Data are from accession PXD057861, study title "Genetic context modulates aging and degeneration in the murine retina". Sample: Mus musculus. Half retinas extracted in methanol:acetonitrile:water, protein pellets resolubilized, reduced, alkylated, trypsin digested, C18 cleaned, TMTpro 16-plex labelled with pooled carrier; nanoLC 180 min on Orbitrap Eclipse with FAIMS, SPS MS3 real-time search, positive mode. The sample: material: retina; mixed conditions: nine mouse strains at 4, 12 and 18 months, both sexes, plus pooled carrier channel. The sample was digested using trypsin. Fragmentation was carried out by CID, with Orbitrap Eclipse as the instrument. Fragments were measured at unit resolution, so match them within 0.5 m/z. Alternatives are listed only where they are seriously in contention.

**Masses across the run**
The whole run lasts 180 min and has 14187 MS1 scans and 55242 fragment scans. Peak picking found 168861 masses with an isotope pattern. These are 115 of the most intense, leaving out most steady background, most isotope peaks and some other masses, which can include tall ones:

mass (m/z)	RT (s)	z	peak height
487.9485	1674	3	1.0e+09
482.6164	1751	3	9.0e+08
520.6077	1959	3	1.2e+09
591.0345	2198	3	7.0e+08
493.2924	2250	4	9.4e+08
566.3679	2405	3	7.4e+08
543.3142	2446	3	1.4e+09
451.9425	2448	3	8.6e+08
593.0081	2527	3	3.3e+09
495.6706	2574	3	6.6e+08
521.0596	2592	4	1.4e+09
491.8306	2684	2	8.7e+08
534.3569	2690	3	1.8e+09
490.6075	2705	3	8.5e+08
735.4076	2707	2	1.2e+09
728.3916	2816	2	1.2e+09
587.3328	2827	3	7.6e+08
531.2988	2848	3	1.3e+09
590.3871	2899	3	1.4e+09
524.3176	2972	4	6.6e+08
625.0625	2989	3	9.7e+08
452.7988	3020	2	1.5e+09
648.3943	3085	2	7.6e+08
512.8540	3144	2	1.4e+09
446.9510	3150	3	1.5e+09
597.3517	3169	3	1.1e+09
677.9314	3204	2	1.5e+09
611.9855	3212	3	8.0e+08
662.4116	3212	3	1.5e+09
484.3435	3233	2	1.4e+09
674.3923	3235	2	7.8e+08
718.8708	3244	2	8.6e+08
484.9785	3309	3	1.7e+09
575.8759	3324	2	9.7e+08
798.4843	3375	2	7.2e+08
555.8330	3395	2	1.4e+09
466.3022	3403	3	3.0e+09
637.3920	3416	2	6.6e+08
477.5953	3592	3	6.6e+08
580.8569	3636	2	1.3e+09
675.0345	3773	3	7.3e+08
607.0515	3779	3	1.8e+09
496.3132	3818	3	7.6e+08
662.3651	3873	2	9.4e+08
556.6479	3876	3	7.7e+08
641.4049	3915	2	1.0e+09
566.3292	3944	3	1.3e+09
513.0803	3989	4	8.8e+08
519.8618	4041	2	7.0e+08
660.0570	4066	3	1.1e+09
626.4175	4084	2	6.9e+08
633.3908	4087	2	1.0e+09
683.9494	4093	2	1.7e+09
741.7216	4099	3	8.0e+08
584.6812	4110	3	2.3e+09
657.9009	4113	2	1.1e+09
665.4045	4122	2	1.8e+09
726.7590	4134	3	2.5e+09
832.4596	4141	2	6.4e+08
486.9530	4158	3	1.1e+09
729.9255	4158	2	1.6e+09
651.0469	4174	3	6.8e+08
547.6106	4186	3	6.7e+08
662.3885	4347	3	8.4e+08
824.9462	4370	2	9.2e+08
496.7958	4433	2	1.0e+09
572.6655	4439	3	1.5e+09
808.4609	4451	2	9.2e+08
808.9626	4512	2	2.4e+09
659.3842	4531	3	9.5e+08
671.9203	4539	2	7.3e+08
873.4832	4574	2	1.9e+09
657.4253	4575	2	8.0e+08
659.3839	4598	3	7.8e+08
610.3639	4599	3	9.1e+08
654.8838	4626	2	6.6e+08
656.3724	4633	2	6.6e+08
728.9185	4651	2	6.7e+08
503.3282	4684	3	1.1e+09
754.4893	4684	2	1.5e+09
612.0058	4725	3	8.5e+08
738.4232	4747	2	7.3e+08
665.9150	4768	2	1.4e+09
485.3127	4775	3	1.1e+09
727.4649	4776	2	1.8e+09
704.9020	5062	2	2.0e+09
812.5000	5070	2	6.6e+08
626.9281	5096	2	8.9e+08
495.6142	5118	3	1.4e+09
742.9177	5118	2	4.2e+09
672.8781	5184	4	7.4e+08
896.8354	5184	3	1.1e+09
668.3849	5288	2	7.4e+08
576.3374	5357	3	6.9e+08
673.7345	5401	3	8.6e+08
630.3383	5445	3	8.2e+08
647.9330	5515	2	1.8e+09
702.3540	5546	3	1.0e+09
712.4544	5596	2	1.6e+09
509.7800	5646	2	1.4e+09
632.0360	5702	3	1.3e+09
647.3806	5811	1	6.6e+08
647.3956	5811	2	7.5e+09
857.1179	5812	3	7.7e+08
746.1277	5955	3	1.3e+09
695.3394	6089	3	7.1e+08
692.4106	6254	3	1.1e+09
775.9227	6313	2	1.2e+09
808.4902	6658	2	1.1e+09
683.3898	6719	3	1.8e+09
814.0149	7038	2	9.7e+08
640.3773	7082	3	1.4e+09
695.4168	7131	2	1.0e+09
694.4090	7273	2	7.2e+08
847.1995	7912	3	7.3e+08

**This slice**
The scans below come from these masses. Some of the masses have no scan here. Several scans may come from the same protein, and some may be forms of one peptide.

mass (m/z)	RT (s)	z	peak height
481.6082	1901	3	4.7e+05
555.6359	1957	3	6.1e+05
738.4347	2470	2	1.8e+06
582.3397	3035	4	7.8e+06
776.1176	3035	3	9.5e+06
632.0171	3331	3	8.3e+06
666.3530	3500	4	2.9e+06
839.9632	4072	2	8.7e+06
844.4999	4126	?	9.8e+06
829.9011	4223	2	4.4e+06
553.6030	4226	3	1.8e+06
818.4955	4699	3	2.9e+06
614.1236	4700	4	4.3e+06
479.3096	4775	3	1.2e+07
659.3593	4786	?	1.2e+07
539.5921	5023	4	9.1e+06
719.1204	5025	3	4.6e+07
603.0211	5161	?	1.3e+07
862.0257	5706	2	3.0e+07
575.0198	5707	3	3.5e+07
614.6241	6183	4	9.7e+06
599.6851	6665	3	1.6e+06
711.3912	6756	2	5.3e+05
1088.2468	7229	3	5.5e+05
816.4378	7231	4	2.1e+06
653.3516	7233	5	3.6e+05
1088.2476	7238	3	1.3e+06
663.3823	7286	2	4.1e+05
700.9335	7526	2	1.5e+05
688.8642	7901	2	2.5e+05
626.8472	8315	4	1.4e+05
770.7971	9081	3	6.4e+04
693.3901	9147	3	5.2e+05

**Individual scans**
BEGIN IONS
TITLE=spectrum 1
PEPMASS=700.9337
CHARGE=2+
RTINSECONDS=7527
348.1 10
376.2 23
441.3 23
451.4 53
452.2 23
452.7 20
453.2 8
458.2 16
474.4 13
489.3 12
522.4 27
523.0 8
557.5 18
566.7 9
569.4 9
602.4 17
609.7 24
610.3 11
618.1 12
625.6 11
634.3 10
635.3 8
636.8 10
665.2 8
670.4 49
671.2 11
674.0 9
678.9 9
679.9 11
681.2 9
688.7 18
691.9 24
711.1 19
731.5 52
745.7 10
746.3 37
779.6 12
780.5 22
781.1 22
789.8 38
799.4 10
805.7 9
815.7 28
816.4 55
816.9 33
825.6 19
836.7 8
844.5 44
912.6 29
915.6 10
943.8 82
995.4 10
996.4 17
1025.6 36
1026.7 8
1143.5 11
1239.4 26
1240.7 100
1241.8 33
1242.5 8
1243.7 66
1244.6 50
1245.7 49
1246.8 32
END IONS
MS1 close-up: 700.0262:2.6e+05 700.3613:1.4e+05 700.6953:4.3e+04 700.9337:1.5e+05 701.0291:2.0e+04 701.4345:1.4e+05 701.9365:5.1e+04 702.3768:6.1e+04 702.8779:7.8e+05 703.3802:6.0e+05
Potential peptides:
1. (+304.21)-ALLELVPWR [near certain]
Protein: Microtubule-actin cross-linking factor 1, isoforms 1/2/3/4 (Macf1, Q9QXZ0) (or a close relative)
Fragment ions: 731.5: b4; 670.4: y5; 844.5: b5; 1025.6: y8; 912.6: y7; 691.9: parent-H2O^2; 376.2: b1; 602.4: b3; 458.2: y3; 489.3: b2; 799.4: y6; 1026.7: y8 13C

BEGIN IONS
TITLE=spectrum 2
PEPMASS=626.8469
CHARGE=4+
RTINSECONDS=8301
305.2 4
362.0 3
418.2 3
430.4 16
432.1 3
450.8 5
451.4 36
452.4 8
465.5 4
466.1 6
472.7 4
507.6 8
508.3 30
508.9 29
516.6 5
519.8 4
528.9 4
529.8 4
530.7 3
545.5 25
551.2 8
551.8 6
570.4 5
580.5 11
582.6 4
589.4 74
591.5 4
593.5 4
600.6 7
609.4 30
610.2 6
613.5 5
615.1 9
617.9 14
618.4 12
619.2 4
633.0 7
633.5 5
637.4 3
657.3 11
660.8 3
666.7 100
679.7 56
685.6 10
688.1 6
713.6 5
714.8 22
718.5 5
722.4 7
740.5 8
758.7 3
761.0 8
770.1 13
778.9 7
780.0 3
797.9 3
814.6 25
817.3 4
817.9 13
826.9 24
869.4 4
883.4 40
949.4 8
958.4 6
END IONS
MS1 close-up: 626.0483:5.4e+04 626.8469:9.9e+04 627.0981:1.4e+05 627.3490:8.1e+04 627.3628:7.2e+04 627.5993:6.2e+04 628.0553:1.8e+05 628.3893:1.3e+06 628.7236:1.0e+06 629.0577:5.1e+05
Potential peptides:
1. (+304.21)-HGFNVAQTMFTLLMTGK(+304.21) [near certain]
Protein: Rod cGMP-specific 3',5'-cyclic phosphodiesterase subunit beta (Pde6b, P23440)
Fragment ions: 883.4: b13^2; 451.4: y1; 609.4: y3; 508.3: y2; 814.6: y12-H2O^2; 826.9: b12^2; 430.4: b5^2; 770.1: b11^2; 618.4: a3; 580.5: b8^2; 761.0: b11-H2O^2; 452.4: y1 13C; 740.5: y4; 722.4: y4-H2O; 610.2: y3 13C

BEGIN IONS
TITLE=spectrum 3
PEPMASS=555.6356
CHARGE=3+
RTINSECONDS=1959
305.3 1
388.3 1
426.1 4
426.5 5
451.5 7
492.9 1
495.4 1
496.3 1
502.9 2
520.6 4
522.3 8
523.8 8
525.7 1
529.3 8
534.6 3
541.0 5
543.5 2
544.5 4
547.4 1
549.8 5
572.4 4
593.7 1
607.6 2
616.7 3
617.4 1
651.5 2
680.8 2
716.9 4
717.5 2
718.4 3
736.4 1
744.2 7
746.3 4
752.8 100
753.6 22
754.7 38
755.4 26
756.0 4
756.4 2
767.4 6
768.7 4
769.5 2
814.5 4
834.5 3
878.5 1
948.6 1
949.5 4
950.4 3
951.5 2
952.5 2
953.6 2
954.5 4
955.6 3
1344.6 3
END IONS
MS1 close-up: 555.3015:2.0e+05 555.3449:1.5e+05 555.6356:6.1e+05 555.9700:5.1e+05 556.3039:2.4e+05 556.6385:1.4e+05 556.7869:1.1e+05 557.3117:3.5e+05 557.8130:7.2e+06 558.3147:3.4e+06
Potential peptides:
1. (+304.21)-C(+57.02)RTEYEAK(+304.21) [very likely]
Protein: Polyadenylate-binding protein-interacting protein 1 (Paip1, Q8VE62)
Fragment ions: 522.3: y2; 451.5: y1; 426.5: b4^2; 549.8: parent-H2O^3; 814.5: y4; 572.4: b6^2; 834.5: b4-NH3; 651.5: y3

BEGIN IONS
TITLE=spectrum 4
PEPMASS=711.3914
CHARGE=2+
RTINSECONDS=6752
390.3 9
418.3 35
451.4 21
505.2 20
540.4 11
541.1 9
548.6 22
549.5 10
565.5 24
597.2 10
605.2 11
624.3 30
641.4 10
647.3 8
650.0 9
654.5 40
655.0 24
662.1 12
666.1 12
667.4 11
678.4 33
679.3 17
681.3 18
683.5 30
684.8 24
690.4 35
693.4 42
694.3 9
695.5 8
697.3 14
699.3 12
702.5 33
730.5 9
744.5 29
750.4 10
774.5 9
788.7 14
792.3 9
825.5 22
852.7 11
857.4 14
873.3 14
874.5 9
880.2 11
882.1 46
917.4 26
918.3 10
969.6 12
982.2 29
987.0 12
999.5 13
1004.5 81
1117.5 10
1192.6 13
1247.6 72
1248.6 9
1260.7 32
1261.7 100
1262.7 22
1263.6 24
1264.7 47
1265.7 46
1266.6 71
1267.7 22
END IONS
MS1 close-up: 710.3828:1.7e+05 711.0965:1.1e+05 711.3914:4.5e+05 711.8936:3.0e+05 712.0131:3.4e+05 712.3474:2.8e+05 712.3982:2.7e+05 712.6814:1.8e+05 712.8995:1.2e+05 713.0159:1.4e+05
Potential peptides:
1. (+304.21)-LFIFGSYDR [near certain]
Protein: PDZ domain-containing protein 8 (Pdzd8, B9EJ80)
Fragment ions: 1004.5: y8; 1247.6: b8; 418.3: b1; 702.5: parent-H2O^2; 678.4: b3; 744.5: y6; 565.5: b2; 825.5: b4; 679.3: b3 13C; 857.4: y7; 969.6: b6; 540.4: y4; 597.2: y5; 390.3: a1; 1248.6: b8 13C

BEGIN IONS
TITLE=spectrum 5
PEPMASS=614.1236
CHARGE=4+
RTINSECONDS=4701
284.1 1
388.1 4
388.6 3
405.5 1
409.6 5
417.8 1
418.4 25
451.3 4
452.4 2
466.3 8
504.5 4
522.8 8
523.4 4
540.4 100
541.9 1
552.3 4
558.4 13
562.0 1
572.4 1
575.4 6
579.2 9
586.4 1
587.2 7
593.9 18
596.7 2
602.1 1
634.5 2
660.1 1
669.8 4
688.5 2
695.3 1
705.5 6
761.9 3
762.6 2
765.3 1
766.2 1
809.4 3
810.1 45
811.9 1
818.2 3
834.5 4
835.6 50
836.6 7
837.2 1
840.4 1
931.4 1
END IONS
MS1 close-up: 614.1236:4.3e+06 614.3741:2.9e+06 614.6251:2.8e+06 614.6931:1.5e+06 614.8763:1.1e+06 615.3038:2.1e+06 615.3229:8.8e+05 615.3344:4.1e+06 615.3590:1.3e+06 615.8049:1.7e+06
Potential peptides:
1. (+304.21)-QQQEILAAK(+304.21)PWTK(+304.21) [near certain]
Protein: COP9 signalosome complex subunit 5 (Cops5, O35864)
Fragment ions: 835.6: y4; 810.1: b9^2; 418.4: y4^2; 593.9: b8^2; 558.4: b7^2; 522.8: b6^2; 836.6: y4 13C; 705.5: y7^2; 669.8: y6^2; 451.3: y1; 552.3: y2; 761.9: y8^2; 452.4: y1 13C

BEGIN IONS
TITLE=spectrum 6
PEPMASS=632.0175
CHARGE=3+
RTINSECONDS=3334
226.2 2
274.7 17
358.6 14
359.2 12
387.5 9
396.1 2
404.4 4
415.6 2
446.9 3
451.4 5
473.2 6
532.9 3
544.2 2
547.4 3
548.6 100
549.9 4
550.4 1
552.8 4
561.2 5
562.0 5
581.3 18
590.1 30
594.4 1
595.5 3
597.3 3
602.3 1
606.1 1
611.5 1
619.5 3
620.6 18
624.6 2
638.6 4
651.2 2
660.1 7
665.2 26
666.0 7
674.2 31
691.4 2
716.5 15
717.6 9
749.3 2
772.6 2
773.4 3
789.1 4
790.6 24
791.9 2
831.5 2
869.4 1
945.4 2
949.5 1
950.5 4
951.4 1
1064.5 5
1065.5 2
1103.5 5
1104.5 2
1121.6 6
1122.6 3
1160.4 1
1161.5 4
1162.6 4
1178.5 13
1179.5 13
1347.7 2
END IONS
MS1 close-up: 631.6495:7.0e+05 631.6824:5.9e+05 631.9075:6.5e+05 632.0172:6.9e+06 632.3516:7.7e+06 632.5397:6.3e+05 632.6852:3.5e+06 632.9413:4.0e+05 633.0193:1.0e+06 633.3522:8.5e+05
Potential peptides:
1. (+304.21)-VGTEVC(+57.02)NGGPAPK(+304.21) [near certain]
Protein: Rod cGMP-specific 3',5'-cyclic phosphodiesterase subunit beta (Pde6b, P23440)
Fragment ions: 548.6: y2; 674.2: b11^2; 590.1: b9^2; 790.6: b5; 274.7: y2^2; 716.5: y4; 358.6: y4^2; 1178.5: b9; 387.5: y5^2; 1121.6: b8; 451.4: y1; 1064.5: b7; 950.5: b6; 638.6: b10^2; 404.4: b1; 773.4: y5; 532.9: b7^2; 1122.6: b8 13C; 619.5: y3; 1065.5: b7 13C; 951.4: b6 13C

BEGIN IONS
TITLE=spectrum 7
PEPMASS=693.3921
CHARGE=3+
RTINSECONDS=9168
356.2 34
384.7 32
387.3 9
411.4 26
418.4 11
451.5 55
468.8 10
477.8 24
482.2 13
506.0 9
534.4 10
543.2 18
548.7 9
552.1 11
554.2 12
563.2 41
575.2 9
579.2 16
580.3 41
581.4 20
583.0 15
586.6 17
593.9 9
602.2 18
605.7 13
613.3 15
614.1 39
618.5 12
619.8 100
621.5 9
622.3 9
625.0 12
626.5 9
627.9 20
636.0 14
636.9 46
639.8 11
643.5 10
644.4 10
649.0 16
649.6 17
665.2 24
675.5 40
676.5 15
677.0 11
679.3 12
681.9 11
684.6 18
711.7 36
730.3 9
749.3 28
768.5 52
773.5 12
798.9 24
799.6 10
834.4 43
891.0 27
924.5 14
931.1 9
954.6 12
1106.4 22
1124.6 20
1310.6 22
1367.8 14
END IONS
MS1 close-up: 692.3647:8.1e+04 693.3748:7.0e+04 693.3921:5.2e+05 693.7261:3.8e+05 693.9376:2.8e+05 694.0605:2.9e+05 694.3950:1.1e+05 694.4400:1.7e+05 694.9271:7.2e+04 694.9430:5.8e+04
Potential peptides:
1. (+42.01)-AALLAVNSAASLWGPYK(+304.21) [near certain]
Protein: Nucleoporin 205 (Nup205, B9EJ54)
Fragment ions: 451.5: y1; 768.5: y4; 834.4: y13^2; 563.2: b12^2; 675.5: b14-H2O^2; 711.7: y3; 356.2: y3^2; 384.7: y4^2; 749.3: y11^2; 891.0: y14^2; 411.4: b4; 477.8: y5^2; 798.9: y12^2; 1310.6: b13; 1124.6: b12; 684.6: b14^2; 649.0: y9^2; 613.3: y8^2; 1367.8: b14; 924.5: b10; 482.2: b5; 954.6: y5; 418.4: b9-H2O^2; 534.4: y6^2

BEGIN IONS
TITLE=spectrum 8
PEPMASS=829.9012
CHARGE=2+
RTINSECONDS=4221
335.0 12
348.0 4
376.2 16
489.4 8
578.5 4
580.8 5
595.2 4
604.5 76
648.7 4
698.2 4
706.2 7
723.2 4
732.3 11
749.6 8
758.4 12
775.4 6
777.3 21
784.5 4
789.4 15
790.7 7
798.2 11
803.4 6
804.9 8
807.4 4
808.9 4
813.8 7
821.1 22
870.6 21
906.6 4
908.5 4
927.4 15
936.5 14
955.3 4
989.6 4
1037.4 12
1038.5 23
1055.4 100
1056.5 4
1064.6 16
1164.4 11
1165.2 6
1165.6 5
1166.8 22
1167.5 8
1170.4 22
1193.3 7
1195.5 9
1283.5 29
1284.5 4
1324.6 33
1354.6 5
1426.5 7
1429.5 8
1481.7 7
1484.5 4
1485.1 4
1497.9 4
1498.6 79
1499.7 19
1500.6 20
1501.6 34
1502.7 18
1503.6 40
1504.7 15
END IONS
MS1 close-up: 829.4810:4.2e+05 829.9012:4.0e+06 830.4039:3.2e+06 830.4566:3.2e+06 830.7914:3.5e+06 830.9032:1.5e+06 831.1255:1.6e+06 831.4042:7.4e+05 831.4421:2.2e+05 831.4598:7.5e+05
Potential peptides:
1. (+304.21)-ALDQGFQMEC(+57.02)R [near certain]
Protein: Retinal guanylyl cyclase 1 (Gucy2e, P52785)
Fragment ions: 1055.4: y8; 604.5: b3; 1324.6: b9; 1283.5: y10; 1038.5: y8-NH3; 821.1: parent-H2O^2; 1170.4: y9; 870.6: y6; 1064.6: b7; 376.2: b1; 927.4: y7; 789.4: b5; 936.5: b6; 335.0: y2; 1037.4: y8-H2O; 732.3: b4; 1195.5: b8; 1167.5: a8; 489.4: b2; 706.2: y5-NH3; 723.2: y5; 595.2: y4; 1056.5: y8 13C; 1484.5: b10; 908.5: a6; 1284.5: y10 13C

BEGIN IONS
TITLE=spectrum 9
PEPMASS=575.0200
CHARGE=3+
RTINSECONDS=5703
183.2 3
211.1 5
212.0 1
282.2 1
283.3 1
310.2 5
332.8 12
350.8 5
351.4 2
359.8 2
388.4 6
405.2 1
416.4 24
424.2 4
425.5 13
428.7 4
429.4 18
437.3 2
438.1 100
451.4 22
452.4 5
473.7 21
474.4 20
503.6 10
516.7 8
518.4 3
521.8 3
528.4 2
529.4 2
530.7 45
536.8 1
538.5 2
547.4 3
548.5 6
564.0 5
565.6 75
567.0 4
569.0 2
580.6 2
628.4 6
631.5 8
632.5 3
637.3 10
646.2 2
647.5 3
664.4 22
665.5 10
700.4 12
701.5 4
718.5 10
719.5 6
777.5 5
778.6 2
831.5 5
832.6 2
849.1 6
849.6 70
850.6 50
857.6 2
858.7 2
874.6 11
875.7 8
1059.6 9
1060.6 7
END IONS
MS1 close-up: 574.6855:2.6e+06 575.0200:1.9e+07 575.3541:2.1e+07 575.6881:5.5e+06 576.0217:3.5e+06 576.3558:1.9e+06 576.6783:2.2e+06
Potential peptides:
1. (+304.21)-NVLSMPIVNK(+304.21) [near certain]
Protein: Rod cGMP-specific 3',5'-cyclic phosphodiesterase subunit beta (Pde6b, P23440) (or a close relative)
Fragment ions: 438.1: y5^2; 565.6: y2; 849.6: b5; 530.7: b7^2; 416.4: b5-H2O^2; 451.4: y1; 664.4: y3; 473.7: b6^2; 425.5: b5^2; 700.4: b4-H2O; 332.8: y3^2; 874.6: y5; 718.5: b4; 665.5: y3 13C; 637.3: b9^2; 503.6: y6^2; 1059.6: b7; 631.5: b3; 1060.6: b7 13C; 719.5: b4 13C; 452.4: y1 13C; 831.5: b5-H2O; 777.5: y4; 632.5: b3 13C; 647.5: y3-NH3; 518.4: b2; 857.6: y5-NH3; 778.6: y4 13C

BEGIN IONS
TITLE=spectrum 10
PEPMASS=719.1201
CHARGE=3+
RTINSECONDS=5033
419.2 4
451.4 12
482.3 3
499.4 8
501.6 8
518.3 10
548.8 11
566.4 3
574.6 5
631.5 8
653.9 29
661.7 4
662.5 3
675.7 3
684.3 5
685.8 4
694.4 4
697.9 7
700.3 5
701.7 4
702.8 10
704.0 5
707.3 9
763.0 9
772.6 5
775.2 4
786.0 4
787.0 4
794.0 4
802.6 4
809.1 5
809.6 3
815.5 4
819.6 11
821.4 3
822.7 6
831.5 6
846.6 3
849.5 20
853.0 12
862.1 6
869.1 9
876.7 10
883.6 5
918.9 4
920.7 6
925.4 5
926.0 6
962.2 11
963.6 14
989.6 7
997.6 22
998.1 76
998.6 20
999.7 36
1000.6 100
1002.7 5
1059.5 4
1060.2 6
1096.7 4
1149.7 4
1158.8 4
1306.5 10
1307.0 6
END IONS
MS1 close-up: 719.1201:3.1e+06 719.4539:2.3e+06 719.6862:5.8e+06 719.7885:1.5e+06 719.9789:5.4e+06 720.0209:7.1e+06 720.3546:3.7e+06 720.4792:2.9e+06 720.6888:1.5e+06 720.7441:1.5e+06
Relative to scan 9, the neutral mass is about 432.30 Da heavier. The peaks in common include scan 9's b2, b3, b5, b7 and y1. Shifted by that mass, divided by the ion's charge: scan 9's b9^2 to 853.0 (b10^2 here), y2 to 998.1 (y3 here), y3 to 1096.7 (y4 here), y3^2 to 548.8 (y4^2 here), y5 to 1307.0 (y6 here).
Potential peptides:
1. (+304.21)-NVLSMPIVNK(+304.21)K(+304.21) [near certain]
Protein: Rod cGMP-specific 3',5'-cyclic phosphodiesterase subunit beta (Pde6b, P23440) (or a close relative)
Fragment ions: 998.1: y3; 653.9: y6^2; 849.5: b5; 853.0: b10^2; 451.4: y1; 548.8: y4^2; 819.6: y9^2; 518.3: b2; 763.0: y8^2; 869.1: y10^2; 631.5: b3; 1307.0: y6; 831.5: b5-H2O; 883.6: y2; 1096.7: y4; 1059.5: b7; 1158.8: b8; 419.2: b1

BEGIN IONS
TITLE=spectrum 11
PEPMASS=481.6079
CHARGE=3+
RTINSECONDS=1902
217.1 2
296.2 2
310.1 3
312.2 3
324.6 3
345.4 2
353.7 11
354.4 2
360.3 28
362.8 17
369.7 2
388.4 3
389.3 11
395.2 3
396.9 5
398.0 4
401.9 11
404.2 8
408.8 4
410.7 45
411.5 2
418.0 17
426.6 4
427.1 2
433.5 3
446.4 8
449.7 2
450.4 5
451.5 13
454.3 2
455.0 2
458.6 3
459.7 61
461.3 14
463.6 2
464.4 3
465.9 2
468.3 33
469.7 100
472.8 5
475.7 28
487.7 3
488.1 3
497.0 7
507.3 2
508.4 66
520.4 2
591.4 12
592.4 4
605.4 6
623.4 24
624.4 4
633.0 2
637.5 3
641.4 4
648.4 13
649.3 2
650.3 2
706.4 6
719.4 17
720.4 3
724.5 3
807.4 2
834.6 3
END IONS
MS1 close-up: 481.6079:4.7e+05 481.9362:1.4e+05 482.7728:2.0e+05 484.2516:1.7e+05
Potential peptides:
1. (+304.21)-QSAGATN(+0.98)GK(+304.21) [near certain]
Protein: Calmodulin regulator protein PCP4 (Pcp4, P63054)
Fragment ions: 508.4: y2; 410.7: b6^2; 468.3: b7^2; 475.7: parent-H2O^3; 360.3: b5^2; 623.4: y3; 719.4: b5; 362.8: y4^2; 418.0: y6-H2O^2; 451.5: y1; 648.4: b4; 591.4: b3; 401.9: b6-H2O^2; 353.7: y4-H2O^2; 389.3: y5-H2O^2; 624.4: y3 13C; 592.4: b3 13C; 720.4: b5 13C; 724.5: y4; 649.3: b4 13C

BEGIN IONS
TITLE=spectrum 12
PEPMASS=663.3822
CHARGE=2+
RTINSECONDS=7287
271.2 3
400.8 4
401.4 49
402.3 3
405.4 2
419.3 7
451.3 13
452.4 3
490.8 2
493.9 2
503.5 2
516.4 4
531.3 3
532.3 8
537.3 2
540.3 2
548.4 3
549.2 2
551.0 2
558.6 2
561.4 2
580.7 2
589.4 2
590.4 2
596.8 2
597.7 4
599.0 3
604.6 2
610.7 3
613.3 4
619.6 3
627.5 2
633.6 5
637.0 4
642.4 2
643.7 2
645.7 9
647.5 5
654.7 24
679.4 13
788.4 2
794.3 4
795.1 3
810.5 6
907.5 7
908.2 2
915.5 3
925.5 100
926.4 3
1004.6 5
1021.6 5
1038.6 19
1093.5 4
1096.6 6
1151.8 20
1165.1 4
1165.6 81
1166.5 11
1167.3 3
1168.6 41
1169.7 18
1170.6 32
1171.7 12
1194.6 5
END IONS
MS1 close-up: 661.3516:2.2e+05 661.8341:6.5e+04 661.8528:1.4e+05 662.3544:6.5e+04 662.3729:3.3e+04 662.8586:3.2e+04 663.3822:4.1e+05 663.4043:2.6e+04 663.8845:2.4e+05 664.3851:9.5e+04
Potential peptides:
1. (+304.21)-NLFMDLLR [near certain]
Protein: Nucleoporin 205 (Nup205, B9EJ54)
Fragment ions: 925.5: b5; 401.4: y3; 654.7: parent-H2O^2; 1151.8: b7; 1038.6: b6; 679.4: b3; 532.3: b2; 419.3: b1; 810.5: b4; 1021.6: b6-NH3; 647.5: y5; 516.4: y4; 926.4: b5 13C; 402.3: y3 13C; 271.2: y2-NH3

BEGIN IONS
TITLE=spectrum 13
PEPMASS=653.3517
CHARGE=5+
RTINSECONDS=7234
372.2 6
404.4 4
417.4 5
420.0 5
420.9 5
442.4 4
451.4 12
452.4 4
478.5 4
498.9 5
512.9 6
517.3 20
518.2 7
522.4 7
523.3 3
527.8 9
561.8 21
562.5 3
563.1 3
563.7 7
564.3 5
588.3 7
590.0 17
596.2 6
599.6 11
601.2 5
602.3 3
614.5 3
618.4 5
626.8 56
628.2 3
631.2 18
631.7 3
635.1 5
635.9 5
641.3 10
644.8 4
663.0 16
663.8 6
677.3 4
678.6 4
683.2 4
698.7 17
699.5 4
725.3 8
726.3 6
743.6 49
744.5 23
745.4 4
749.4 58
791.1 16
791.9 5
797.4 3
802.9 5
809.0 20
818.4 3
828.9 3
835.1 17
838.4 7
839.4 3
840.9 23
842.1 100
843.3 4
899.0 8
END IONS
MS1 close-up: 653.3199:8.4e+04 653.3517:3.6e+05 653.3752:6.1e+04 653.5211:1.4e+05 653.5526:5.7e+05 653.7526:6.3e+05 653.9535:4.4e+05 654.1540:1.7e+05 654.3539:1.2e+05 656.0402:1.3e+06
Potential peptides:
1. (+304.21)-VLPEPPSAEDQLWTAPELLRDPSLER [very likely]
Protein: Retinal guanylyl cyclase 1 (Gucy2e, P52785)
Fragment ions: 842.1: y14^2; 749.4: y13^2; 743.6: b4; 744.5: b4 13C; 561.8: y14^3; 517.3: b2; 698.7: y12^2; 663.0: y11^2; 791.1: b12^2; 599.6: y15^3; 518.2: b2 13C; 417.4: y3; 404.4: b1

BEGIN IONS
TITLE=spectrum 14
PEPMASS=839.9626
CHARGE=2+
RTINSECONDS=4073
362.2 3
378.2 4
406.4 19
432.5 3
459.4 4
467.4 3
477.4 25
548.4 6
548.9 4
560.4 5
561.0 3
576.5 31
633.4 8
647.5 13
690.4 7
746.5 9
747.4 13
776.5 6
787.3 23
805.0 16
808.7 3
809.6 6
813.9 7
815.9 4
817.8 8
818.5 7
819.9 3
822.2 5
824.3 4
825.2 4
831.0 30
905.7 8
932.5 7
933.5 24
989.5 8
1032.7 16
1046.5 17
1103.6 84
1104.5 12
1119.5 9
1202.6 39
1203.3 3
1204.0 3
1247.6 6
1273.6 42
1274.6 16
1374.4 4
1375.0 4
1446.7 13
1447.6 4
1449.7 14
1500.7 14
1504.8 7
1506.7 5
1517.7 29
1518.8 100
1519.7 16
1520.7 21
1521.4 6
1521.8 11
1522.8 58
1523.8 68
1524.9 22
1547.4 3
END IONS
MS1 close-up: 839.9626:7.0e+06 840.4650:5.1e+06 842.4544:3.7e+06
Potential peptides:
1. (+304.21)-TAVGGGWVSGASVAR [near certain]
Protein: Retinal guanylyl cyclase 1 (Gucy2e, P52785)
Fragment ions: 1103.6: y12; 1273.6: y14; 1202.6: y13; 576.5: b3; 831.0: parent-H2O^2; 477.4: b2; 933.5: b7; 406.4: b1; 1046.5: y11; 1274.6: y14 13C; 1032.7: b8; 747.4: b6; 647.5: y7; 1104.5: y12 13C; 746.5: y8; 1119.5: b9; 633.4: b4; 989.5: y10; 932.5: y9; 1504.8: b14; 690.4: b5; 548.4: a3; 1247.6: b11; 560.4: y6; 459.4: b2-H2O; 378.2: a1; 432.5: y4

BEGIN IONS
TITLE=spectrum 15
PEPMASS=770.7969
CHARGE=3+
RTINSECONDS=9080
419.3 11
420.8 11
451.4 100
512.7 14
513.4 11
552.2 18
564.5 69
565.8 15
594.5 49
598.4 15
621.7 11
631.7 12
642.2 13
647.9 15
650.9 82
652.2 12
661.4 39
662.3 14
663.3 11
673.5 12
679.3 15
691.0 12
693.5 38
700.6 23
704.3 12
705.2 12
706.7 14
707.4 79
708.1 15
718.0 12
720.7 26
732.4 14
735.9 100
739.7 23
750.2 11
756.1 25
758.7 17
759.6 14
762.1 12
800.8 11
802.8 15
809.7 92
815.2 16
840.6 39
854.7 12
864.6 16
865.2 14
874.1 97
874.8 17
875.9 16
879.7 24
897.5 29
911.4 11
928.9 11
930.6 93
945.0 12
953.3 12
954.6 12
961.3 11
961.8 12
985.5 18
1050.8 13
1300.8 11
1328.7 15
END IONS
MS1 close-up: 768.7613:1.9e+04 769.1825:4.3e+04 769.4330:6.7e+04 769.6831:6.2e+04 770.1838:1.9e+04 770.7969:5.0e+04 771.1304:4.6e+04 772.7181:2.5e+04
Potential peptides:
1. (+304.21)-NPPNLALYLLGFELK(+304.21) [near certain]
Protein: Nucleoporin 205 (Nup205, B9EJ54)
Fragment ions: 451.4: y1; 735.9: y10^2 or b11^2; 874.1: b13^2; 930.6: b14^2; 809.7: b12^2; 650.9: b9^2; 707.4: b10^2; 564.5: y2; 594.5: b8^2; 840.6: y4 or b5; 693.5: y3; 897.5: y5; 700.6: y9^2; 865.2: b13-H2O^2; 1300.8: b9; 419.3: b1; 420.8: y4^2 or b5^2

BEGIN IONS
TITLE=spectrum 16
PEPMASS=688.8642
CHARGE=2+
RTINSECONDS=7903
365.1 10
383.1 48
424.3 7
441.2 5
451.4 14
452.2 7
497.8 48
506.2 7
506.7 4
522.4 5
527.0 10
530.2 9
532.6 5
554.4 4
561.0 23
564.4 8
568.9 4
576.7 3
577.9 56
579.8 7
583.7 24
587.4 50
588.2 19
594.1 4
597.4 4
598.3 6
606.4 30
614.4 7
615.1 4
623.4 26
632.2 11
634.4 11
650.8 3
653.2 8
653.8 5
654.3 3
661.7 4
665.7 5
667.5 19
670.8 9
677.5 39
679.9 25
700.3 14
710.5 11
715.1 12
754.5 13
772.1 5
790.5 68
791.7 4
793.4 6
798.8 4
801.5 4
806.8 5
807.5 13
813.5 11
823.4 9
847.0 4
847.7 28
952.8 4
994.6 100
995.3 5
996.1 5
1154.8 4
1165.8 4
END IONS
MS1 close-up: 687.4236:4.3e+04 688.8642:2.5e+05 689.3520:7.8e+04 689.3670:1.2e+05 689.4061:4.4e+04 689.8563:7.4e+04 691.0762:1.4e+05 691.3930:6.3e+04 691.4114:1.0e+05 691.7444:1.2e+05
Potential peptides:
1. (+304.21)-TSALLGFC(+57.02)GF [near certain]
Protein: Dol-P-Glc:Glc(2)Man(9)GlcNAc(2)-PP-Dol alpha-1,2-glucosyltransferase (Alg10b, Q3UGP8)
Fragment ions: 994.6: b7; 790.5: b5; 587.4: y5; 383.1: y3; 677.5: b4; 847.7: b6; 679.9: parent-H2O^2; 588.2: y5 13C; 700.3: y6; 813.5: y7; 365.1: y3-H2O; 530.2: y4; 564.4: b3; 791.7: b5 13C; 1154.8: b8

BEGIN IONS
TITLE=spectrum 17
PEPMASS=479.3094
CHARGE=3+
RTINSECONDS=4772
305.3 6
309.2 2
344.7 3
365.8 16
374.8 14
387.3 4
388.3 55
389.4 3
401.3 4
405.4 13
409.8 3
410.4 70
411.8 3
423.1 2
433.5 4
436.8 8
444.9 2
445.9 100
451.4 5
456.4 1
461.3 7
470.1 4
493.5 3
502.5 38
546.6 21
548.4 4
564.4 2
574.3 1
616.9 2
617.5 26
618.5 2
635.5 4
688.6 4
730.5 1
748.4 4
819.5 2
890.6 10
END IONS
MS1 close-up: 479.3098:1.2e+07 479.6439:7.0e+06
Potential peptides:
1. (+304.21)-GAITQPLK(+304.21) [toss-up]
Protein: Zinc finger protein 532 (Znf532, Q6NXK2), if the peptide is right
Fragment ions: 445.9: y5^2; 388.3: b5^2; 502.5: y6^2; 546.6: b3; 405.4: a2; 890.6: y5; 451.4: y1

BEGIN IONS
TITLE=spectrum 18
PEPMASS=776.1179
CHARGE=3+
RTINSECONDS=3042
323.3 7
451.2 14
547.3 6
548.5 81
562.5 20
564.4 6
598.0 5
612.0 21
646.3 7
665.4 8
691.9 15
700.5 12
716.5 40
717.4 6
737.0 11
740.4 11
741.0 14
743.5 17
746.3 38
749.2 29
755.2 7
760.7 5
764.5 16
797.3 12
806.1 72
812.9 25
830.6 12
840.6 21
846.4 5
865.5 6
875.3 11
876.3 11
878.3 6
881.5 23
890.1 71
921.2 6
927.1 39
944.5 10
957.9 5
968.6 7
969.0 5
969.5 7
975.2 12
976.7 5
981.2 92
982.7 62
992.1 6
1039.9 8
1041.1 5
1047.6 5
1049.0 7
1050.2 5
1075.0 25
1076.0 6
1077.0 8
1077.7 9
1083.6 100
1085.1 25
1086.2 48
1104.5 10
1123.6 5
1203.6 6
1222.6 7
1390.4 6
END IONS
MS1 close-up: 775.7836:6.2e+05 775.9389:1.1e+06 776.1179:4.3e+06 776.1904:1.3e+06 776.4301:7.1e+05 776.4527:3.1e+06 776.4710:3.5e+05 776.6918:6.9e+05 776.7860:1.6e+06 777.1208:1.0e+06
Relative to scan 6, this peptide measures about 432.30 Da heavier. The peaks in common include scan 6's y1, y2 and y4. Moved by the same mass, divided by the ion's charge: that scan's b5 to 1222.6 (b6 here), b7^2 to 749.2 (b8^2 here), b9^2 to 806.1 (b10^2 here), b11^2 to 890.1 (b12^2 here).
Potential peptides:
1. (+304.21)-K(+304.21)VGTEVC(+57.02)NGGPAPK(+304.21) [near certain]
Protein: Rod cGMP-specific 3',5'-cyclic phosphodiesterase subunit beta (Pde6b, P23440)
Fragment ions: 548.5: y2; 806.1: b10^2; 890.1: b12^2; 716.5: y4; 746.3: y12^2; 749.2: b8^2; 612.0: b6^2; 562.5: b5^2; 691.9: b7^2; 451.2: y1; 830.6: y6; 737.0: y12-H2O^2; 740.4: b8-NH3^2 or b8-H2O^2; 1104.5: y8; 944.5: y7; 1222.6: b6; 1203.6: y9; 976.7: b4-H2O; 1123.6: b5

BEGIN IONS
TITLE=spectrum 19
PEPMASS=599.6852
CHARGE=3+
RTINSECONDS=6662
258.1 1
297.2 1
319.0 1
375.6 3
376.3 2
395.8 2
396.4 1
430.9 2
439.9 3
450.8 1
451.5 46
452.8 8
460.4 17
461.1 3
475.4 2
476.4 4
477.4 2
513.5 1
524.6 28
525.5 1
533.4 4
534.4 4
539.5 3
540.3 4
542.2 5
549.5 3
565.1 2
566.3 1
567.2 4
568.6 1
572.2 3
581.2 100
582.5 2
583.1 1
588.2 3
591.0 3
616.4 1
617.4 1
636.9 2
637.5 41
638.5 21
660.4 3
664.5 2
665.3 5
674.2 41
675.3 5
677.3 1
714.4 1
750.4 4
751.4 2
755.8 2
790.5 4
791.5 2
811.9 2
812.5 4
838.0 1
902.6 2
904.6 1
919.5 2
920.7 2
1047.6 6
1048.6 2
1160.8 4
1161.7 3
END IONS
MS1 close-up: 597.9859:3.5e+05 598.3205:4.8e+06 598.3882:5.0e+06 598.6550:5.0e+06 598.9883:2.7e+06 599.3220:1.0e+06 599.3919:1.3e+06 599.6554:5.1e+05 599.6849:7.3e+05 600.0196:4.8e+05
Potential peptides:
1. (+304.21)-AVSDLEQLWK(+304.21) [near certain]
Protein: Signal recognition particle subunit SRP72 (Srp72, F8VQC1)
Fragment ions: 581.2: b8^2; 451.5: y1 or b6-H2O^2; 674.2: b9^2; 637.5: y2; 524.6: b7^2; 638.5: y2 13C; 460.4: b6^2; 1047.6: b7; 534.4: a3; 790.5: b5; 1160.8: b8; 1161.7: b8 13C; 439.9: y4^2; 919.5: b6; 395.8: b5^2; 376.3: b1; 475.4: b2; 791.5: b5 13C; 920.7: b6 13C; 1048.6: b7 13C

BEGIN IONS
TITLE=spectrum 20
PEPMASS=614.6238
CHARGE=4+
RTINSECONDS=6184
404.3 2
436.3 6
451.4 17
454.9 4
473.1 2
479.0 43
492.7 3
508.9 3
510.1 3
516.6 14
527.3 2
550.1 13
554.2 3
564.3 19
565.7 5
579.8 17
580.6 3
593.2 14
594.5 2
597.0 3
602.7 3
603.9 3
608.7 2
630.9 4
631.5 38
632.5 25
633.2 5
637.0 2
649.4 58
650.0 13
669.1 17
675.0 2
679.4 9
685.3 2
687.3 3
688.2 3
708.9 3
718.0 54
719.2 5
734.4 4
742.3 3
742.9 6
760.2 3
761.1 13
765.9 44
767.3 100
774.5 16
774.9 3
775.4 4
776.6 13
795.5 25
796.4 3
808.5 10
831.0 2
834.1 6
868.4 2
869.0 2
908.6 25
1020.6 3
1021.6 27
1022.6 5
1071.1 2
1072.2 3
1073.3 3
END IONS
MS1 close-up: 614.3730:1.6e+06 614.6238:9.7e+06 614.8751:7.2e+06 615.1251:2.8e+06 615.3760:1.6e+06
Potential peptides:
1. (+304.21)-VIDYILHGK(+304.21)EDIK(+304.21) [near certain]
Protein: Rod cGMP-specific 3',5'-cyclic phosphodiesterase subunit beta (Pde6b, P23440) (or a close relative)
Fragment ions: 649.4: y6^2; 718.0: y7^2; 479.0: y7^3; 631.5: b11^3; 1021.6: b6; 908.6: b5; 795.5: b4; 564.3: y2; 451.4: y1; 669.1: b12^3; 579.8: b7^2; 774.5: y8^2; 516.6: y8^3; 593.2: b10^3; 550.1: b9^3; 808.5: y4; 679.4: y3; 1022.6: b6 13C; 796.4: b4 13C; 831.0: y9^2; 404.3: b1

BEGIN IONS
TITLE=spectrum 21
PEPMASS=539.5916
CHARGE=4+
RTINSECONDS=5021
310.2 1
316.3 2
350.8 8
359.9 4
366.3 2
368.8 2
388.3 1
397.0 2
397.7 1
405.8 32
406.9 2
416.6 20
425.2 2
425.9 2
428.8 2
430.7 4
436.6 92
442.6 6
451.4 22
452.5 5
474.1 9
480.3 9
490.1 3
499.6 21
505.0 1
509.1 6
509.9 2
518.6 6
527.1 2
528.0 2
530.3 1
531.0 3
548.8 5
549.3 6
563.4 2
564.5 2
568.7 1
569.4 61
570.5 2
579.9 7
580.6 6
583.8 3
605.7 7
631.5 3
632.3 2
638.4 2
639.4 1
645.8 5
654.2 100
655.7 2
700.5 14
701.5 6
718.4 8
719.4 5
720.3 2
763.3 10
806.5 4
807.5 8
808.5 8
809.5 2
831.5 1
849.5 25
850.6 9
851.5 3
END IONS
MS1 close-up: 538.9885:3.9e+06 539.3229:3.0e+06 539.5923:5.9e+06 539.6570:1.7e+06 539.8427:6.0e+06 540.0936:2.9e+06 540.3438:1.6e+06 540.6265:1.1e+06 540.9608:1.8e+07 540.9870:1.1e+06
The same neutral mass as scan 10, at another charge and at about the same time. The peaks in common include that scan's b3, b5, y1, y6^2 and y8^2.
Potential peptides:
1. (+304.21)-NVLSMPIVNK(+304.21)K(+304.21) [near certain]
Protein: Rod cGMP-specific 3',5'-cyclic phosphodiesterase subunit beta (Pde6b, P23440) (or a close relative)
Fragment ions: 654.2: y6^2; 436.6: y6^3; 849.5: b5; 451.4: y1; 499.6: y3^2; 416.6: b5-H2O^2; 700.5: b4-H2O; 763.3: y8^2; 850.6: b5 13C; 480.3: y7^3; 474.1: b6^2; 718.4: b4; 605.7: y5^2; 452.5: y1 13C; 631.5: b3

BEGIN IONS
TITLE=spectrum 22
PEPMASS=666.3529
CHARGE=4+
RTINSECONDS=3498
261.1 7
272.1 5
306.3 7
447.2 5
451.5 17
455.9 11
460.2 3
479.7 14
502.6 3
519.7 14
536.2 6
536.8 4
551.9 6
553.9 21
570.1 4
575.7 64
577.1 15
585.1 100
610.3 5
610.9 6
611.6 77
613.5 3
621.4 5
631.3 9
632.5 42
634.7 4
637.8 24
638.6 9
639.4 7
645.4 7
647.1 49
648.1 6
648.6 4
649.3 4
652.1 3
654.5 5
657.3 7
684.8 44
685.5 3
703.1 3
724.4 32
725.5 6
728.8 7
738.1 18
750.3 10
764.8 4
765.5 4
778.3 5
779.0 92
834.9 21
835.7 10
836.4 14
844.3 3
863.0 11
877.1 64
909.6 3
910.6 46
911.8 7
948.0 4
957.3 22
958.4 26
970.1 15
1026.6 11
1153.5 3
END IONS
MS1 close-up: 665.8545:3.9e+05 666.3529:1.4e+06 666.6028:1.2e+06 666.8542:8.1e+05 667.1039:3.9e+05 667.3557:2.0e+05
Potential peptides:
1. (+304.21)-C(+57.02)GVETSNNRPHPVWLC(+57.02)K(+304.21) [near certain]
Protein: Rabphilin-3A (Rph3a, P47708)
Fragment ions: 585.1: b13^3; 779.0: b11^2; 611.6: y2; 575.7: y11^3; 877.1: b13^2; 647.1: b14^3; 910.6: y4; 684.8: b15^3; 724.4: y3; 957.3: y13^2; 553.9: y6^2; 451.5: y1; 970.1: b14^2; 1026.6: b15^2; 455.9: y4^2; 863.0: y11^2; 750.3: b4; 911.8: y4 13C; 306.3: y2^2; 725.5: y3 13C; 621.4: b3

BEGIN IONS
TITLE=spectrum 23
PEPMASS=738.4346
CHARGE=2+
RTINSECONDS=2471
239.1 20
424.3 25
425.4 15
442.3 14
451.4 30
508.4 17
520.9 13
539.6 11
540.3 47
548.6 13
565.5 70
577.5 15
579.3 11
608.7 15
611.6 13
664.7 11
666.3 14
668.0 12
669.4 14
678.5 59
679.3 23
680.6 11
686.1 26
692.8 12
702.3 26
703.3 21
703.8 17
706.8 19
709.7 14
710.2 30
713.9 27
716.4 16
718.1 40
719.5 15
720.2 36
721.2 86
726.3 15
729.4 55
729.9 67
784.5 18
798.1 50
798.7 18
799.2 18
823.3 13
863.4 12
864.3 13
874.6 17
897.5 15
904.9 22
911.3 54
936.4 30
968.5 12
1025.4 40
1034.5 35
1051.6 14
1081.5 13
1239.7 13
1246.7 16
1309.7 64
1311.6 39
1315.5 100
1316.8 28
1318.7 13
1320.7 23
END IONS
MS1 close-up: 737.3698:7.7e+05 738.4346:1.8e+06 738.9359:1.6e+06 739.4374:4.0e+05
Potential peptides:
1. (+304.21)-HHLEFGK(+304.21) [very likely]
Protein: Rod cGMP-specific 3',5'-cyclic phosphodiesterase subunit beta (Pde6b, P23440) (or a close relative)
Fragment ions: 729.4: parent-H2O^2; 1025.4: b6; 1034.5: y6; 451.4: y1; 784.5: y4; 508.4: y2; 897.5: y5; 442.3: b1; 968.5: b5; 579.3: b2

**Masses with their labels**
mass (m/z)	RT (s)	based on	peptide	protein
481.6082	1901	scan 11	(+304.21)-QSAGATN(+0.98)GK(+304.21)	Pcp4
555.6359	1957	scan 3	(+304.21)-C(+57.02)RTEYEAK(+304.21)	Paip1
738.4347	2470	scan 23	(+304.21)-HHLEFGK(+304.21)	Pde6b (or a close relative)
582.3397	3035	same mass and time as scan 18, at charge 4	(+304.21)-K(+304.21)VGTEVC(+57.02)NGGPAPK(+304.21)	Pde6b
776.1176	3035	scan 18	(+304.21)-K(+304.21)VGTEVC(+57.02)NGGPAPK(+304.21)	Pde6b
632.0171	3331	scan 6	(+304.21)-VGTEVC(+57.02)NGGPAPK(+304.21)	Pde6b
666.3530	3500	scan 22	(+304.21)-C(+57.02)GVETSNNRPHPVWLC(+57.02)K(+304.21)	Rph3a
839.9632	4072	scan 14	(+304.21)-TAVGGGWVSGASVAR	Gucy2e
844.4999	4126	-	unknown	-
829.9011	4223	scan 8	(+304.21)-ALDQGFQMEC(+57.02)R	Gucy2e
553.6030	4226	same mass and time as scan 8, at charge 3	(+304.21)-ALDQGFQMEC(+57.02)R	Gucy2e
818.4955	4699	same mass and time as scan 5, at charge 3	(+304.21)-QQQEILAAK(+304.21)PWTK(+304.21)	Cops5
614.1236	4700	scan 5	(+304.21)-QQQEILAAK(+304.21)PWTK(+304.21)	Cops5
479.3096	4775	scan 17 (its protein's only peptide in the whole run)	(+304.21)-GAITQPLK(+304.21) (uncertain)	Znf532, if the peptide is right (rests on one peptide)
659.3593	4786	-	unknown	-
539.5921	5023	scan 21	(+304.21)-NVLSMPIVNK(+304.21)K(+304.21)	Pde6b (or a close relative)
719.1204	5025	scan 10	(+304.21)-NVLSMPIVNK(+304.21)K(+304.21)	Pde6b (or a close relative)
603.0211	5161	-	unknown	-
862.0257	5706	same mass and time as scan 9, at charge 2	(+304.21)-NVLSMPIVNK(+304.21)	Pde6b (or a close relative)
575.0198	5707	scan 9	(+304.21)-NVLSMPIVNK(+304.21)	Pde6b (or a close relative)
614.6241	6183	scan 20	(+304.21)-VIDYILHGK(+304.21)EDIK(+304.21)	Pde6b (or a close relative)
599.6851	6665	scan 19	(+304.21)-AVSDLEQLWK(+304.21)	Srp72
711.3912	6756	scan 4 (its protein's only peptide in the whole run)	(+304.21)-LFIFGSYDR	Pdzd8 (rests on one peptide)
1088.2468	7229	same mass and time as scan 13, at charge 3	(+304.21)-VLPEPPSAEDQLWTAPELLRDPSLER	Gucy2e
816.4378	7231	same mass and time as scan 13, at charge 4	(+304.21)-VLPEPPSAEDQLWTAPELLRDPSLER	Gucy2e
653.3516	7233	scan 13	(+304.21)-VLPEPPSAEDQLWTAPELLRDPSLER	Gucy2e
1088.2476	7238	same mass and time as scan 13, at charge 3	(+304.21)-VLPEPPSAEDQLWTAPELLRDPSLER	Gucy2e
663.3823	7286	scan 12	(+304.21)-NLFMDLLR	Nup205
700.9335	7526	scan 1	(+304.21)-ALLELVPWR	Macf1 (or a close relative)
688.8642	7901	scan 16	(+304.21)-TSALLGFC(+57.02)GF	Alg10b
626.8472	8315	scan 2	(+304.21)-HGFNVAQTMFTLLMTGK(+304.21)	Pde6b
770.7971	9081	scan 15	(+304.21)-NPPNLALYLLGFELK(+304.21)	Nup205
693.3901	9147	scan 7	(+42.01)-AALLAVNSAASLWGPYK(+304.21)	Nup205

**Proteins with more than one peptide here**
- Scans 2, 6, 9, 10, 18, 20, 21 and 23: 7 peptides of Rod cGMP-specific 3',5'-cyclic phosphodiesterase subunit beta (Pde6b, P23440). These scans cover residues 316-328, 382-392, 561-577, 628-634 and 836-849 of its 856 residues. 4 of the peptides could also come from a close relative.
- Scans 7, 12 and 15: 3 peptides of Nucleoporin 205 (Nup205, B9EJ54). These scans cover residues 2-18, 861-868 and 998-1012 of its 2008 residues.
- Scans 8, 13 and 14: 3 peptides of Retinal guanylyl cyclase 1 (Gucy2e, P52785). These scans cover residues 369-383, 699-724 and 1033-1043 of its 1108 residues.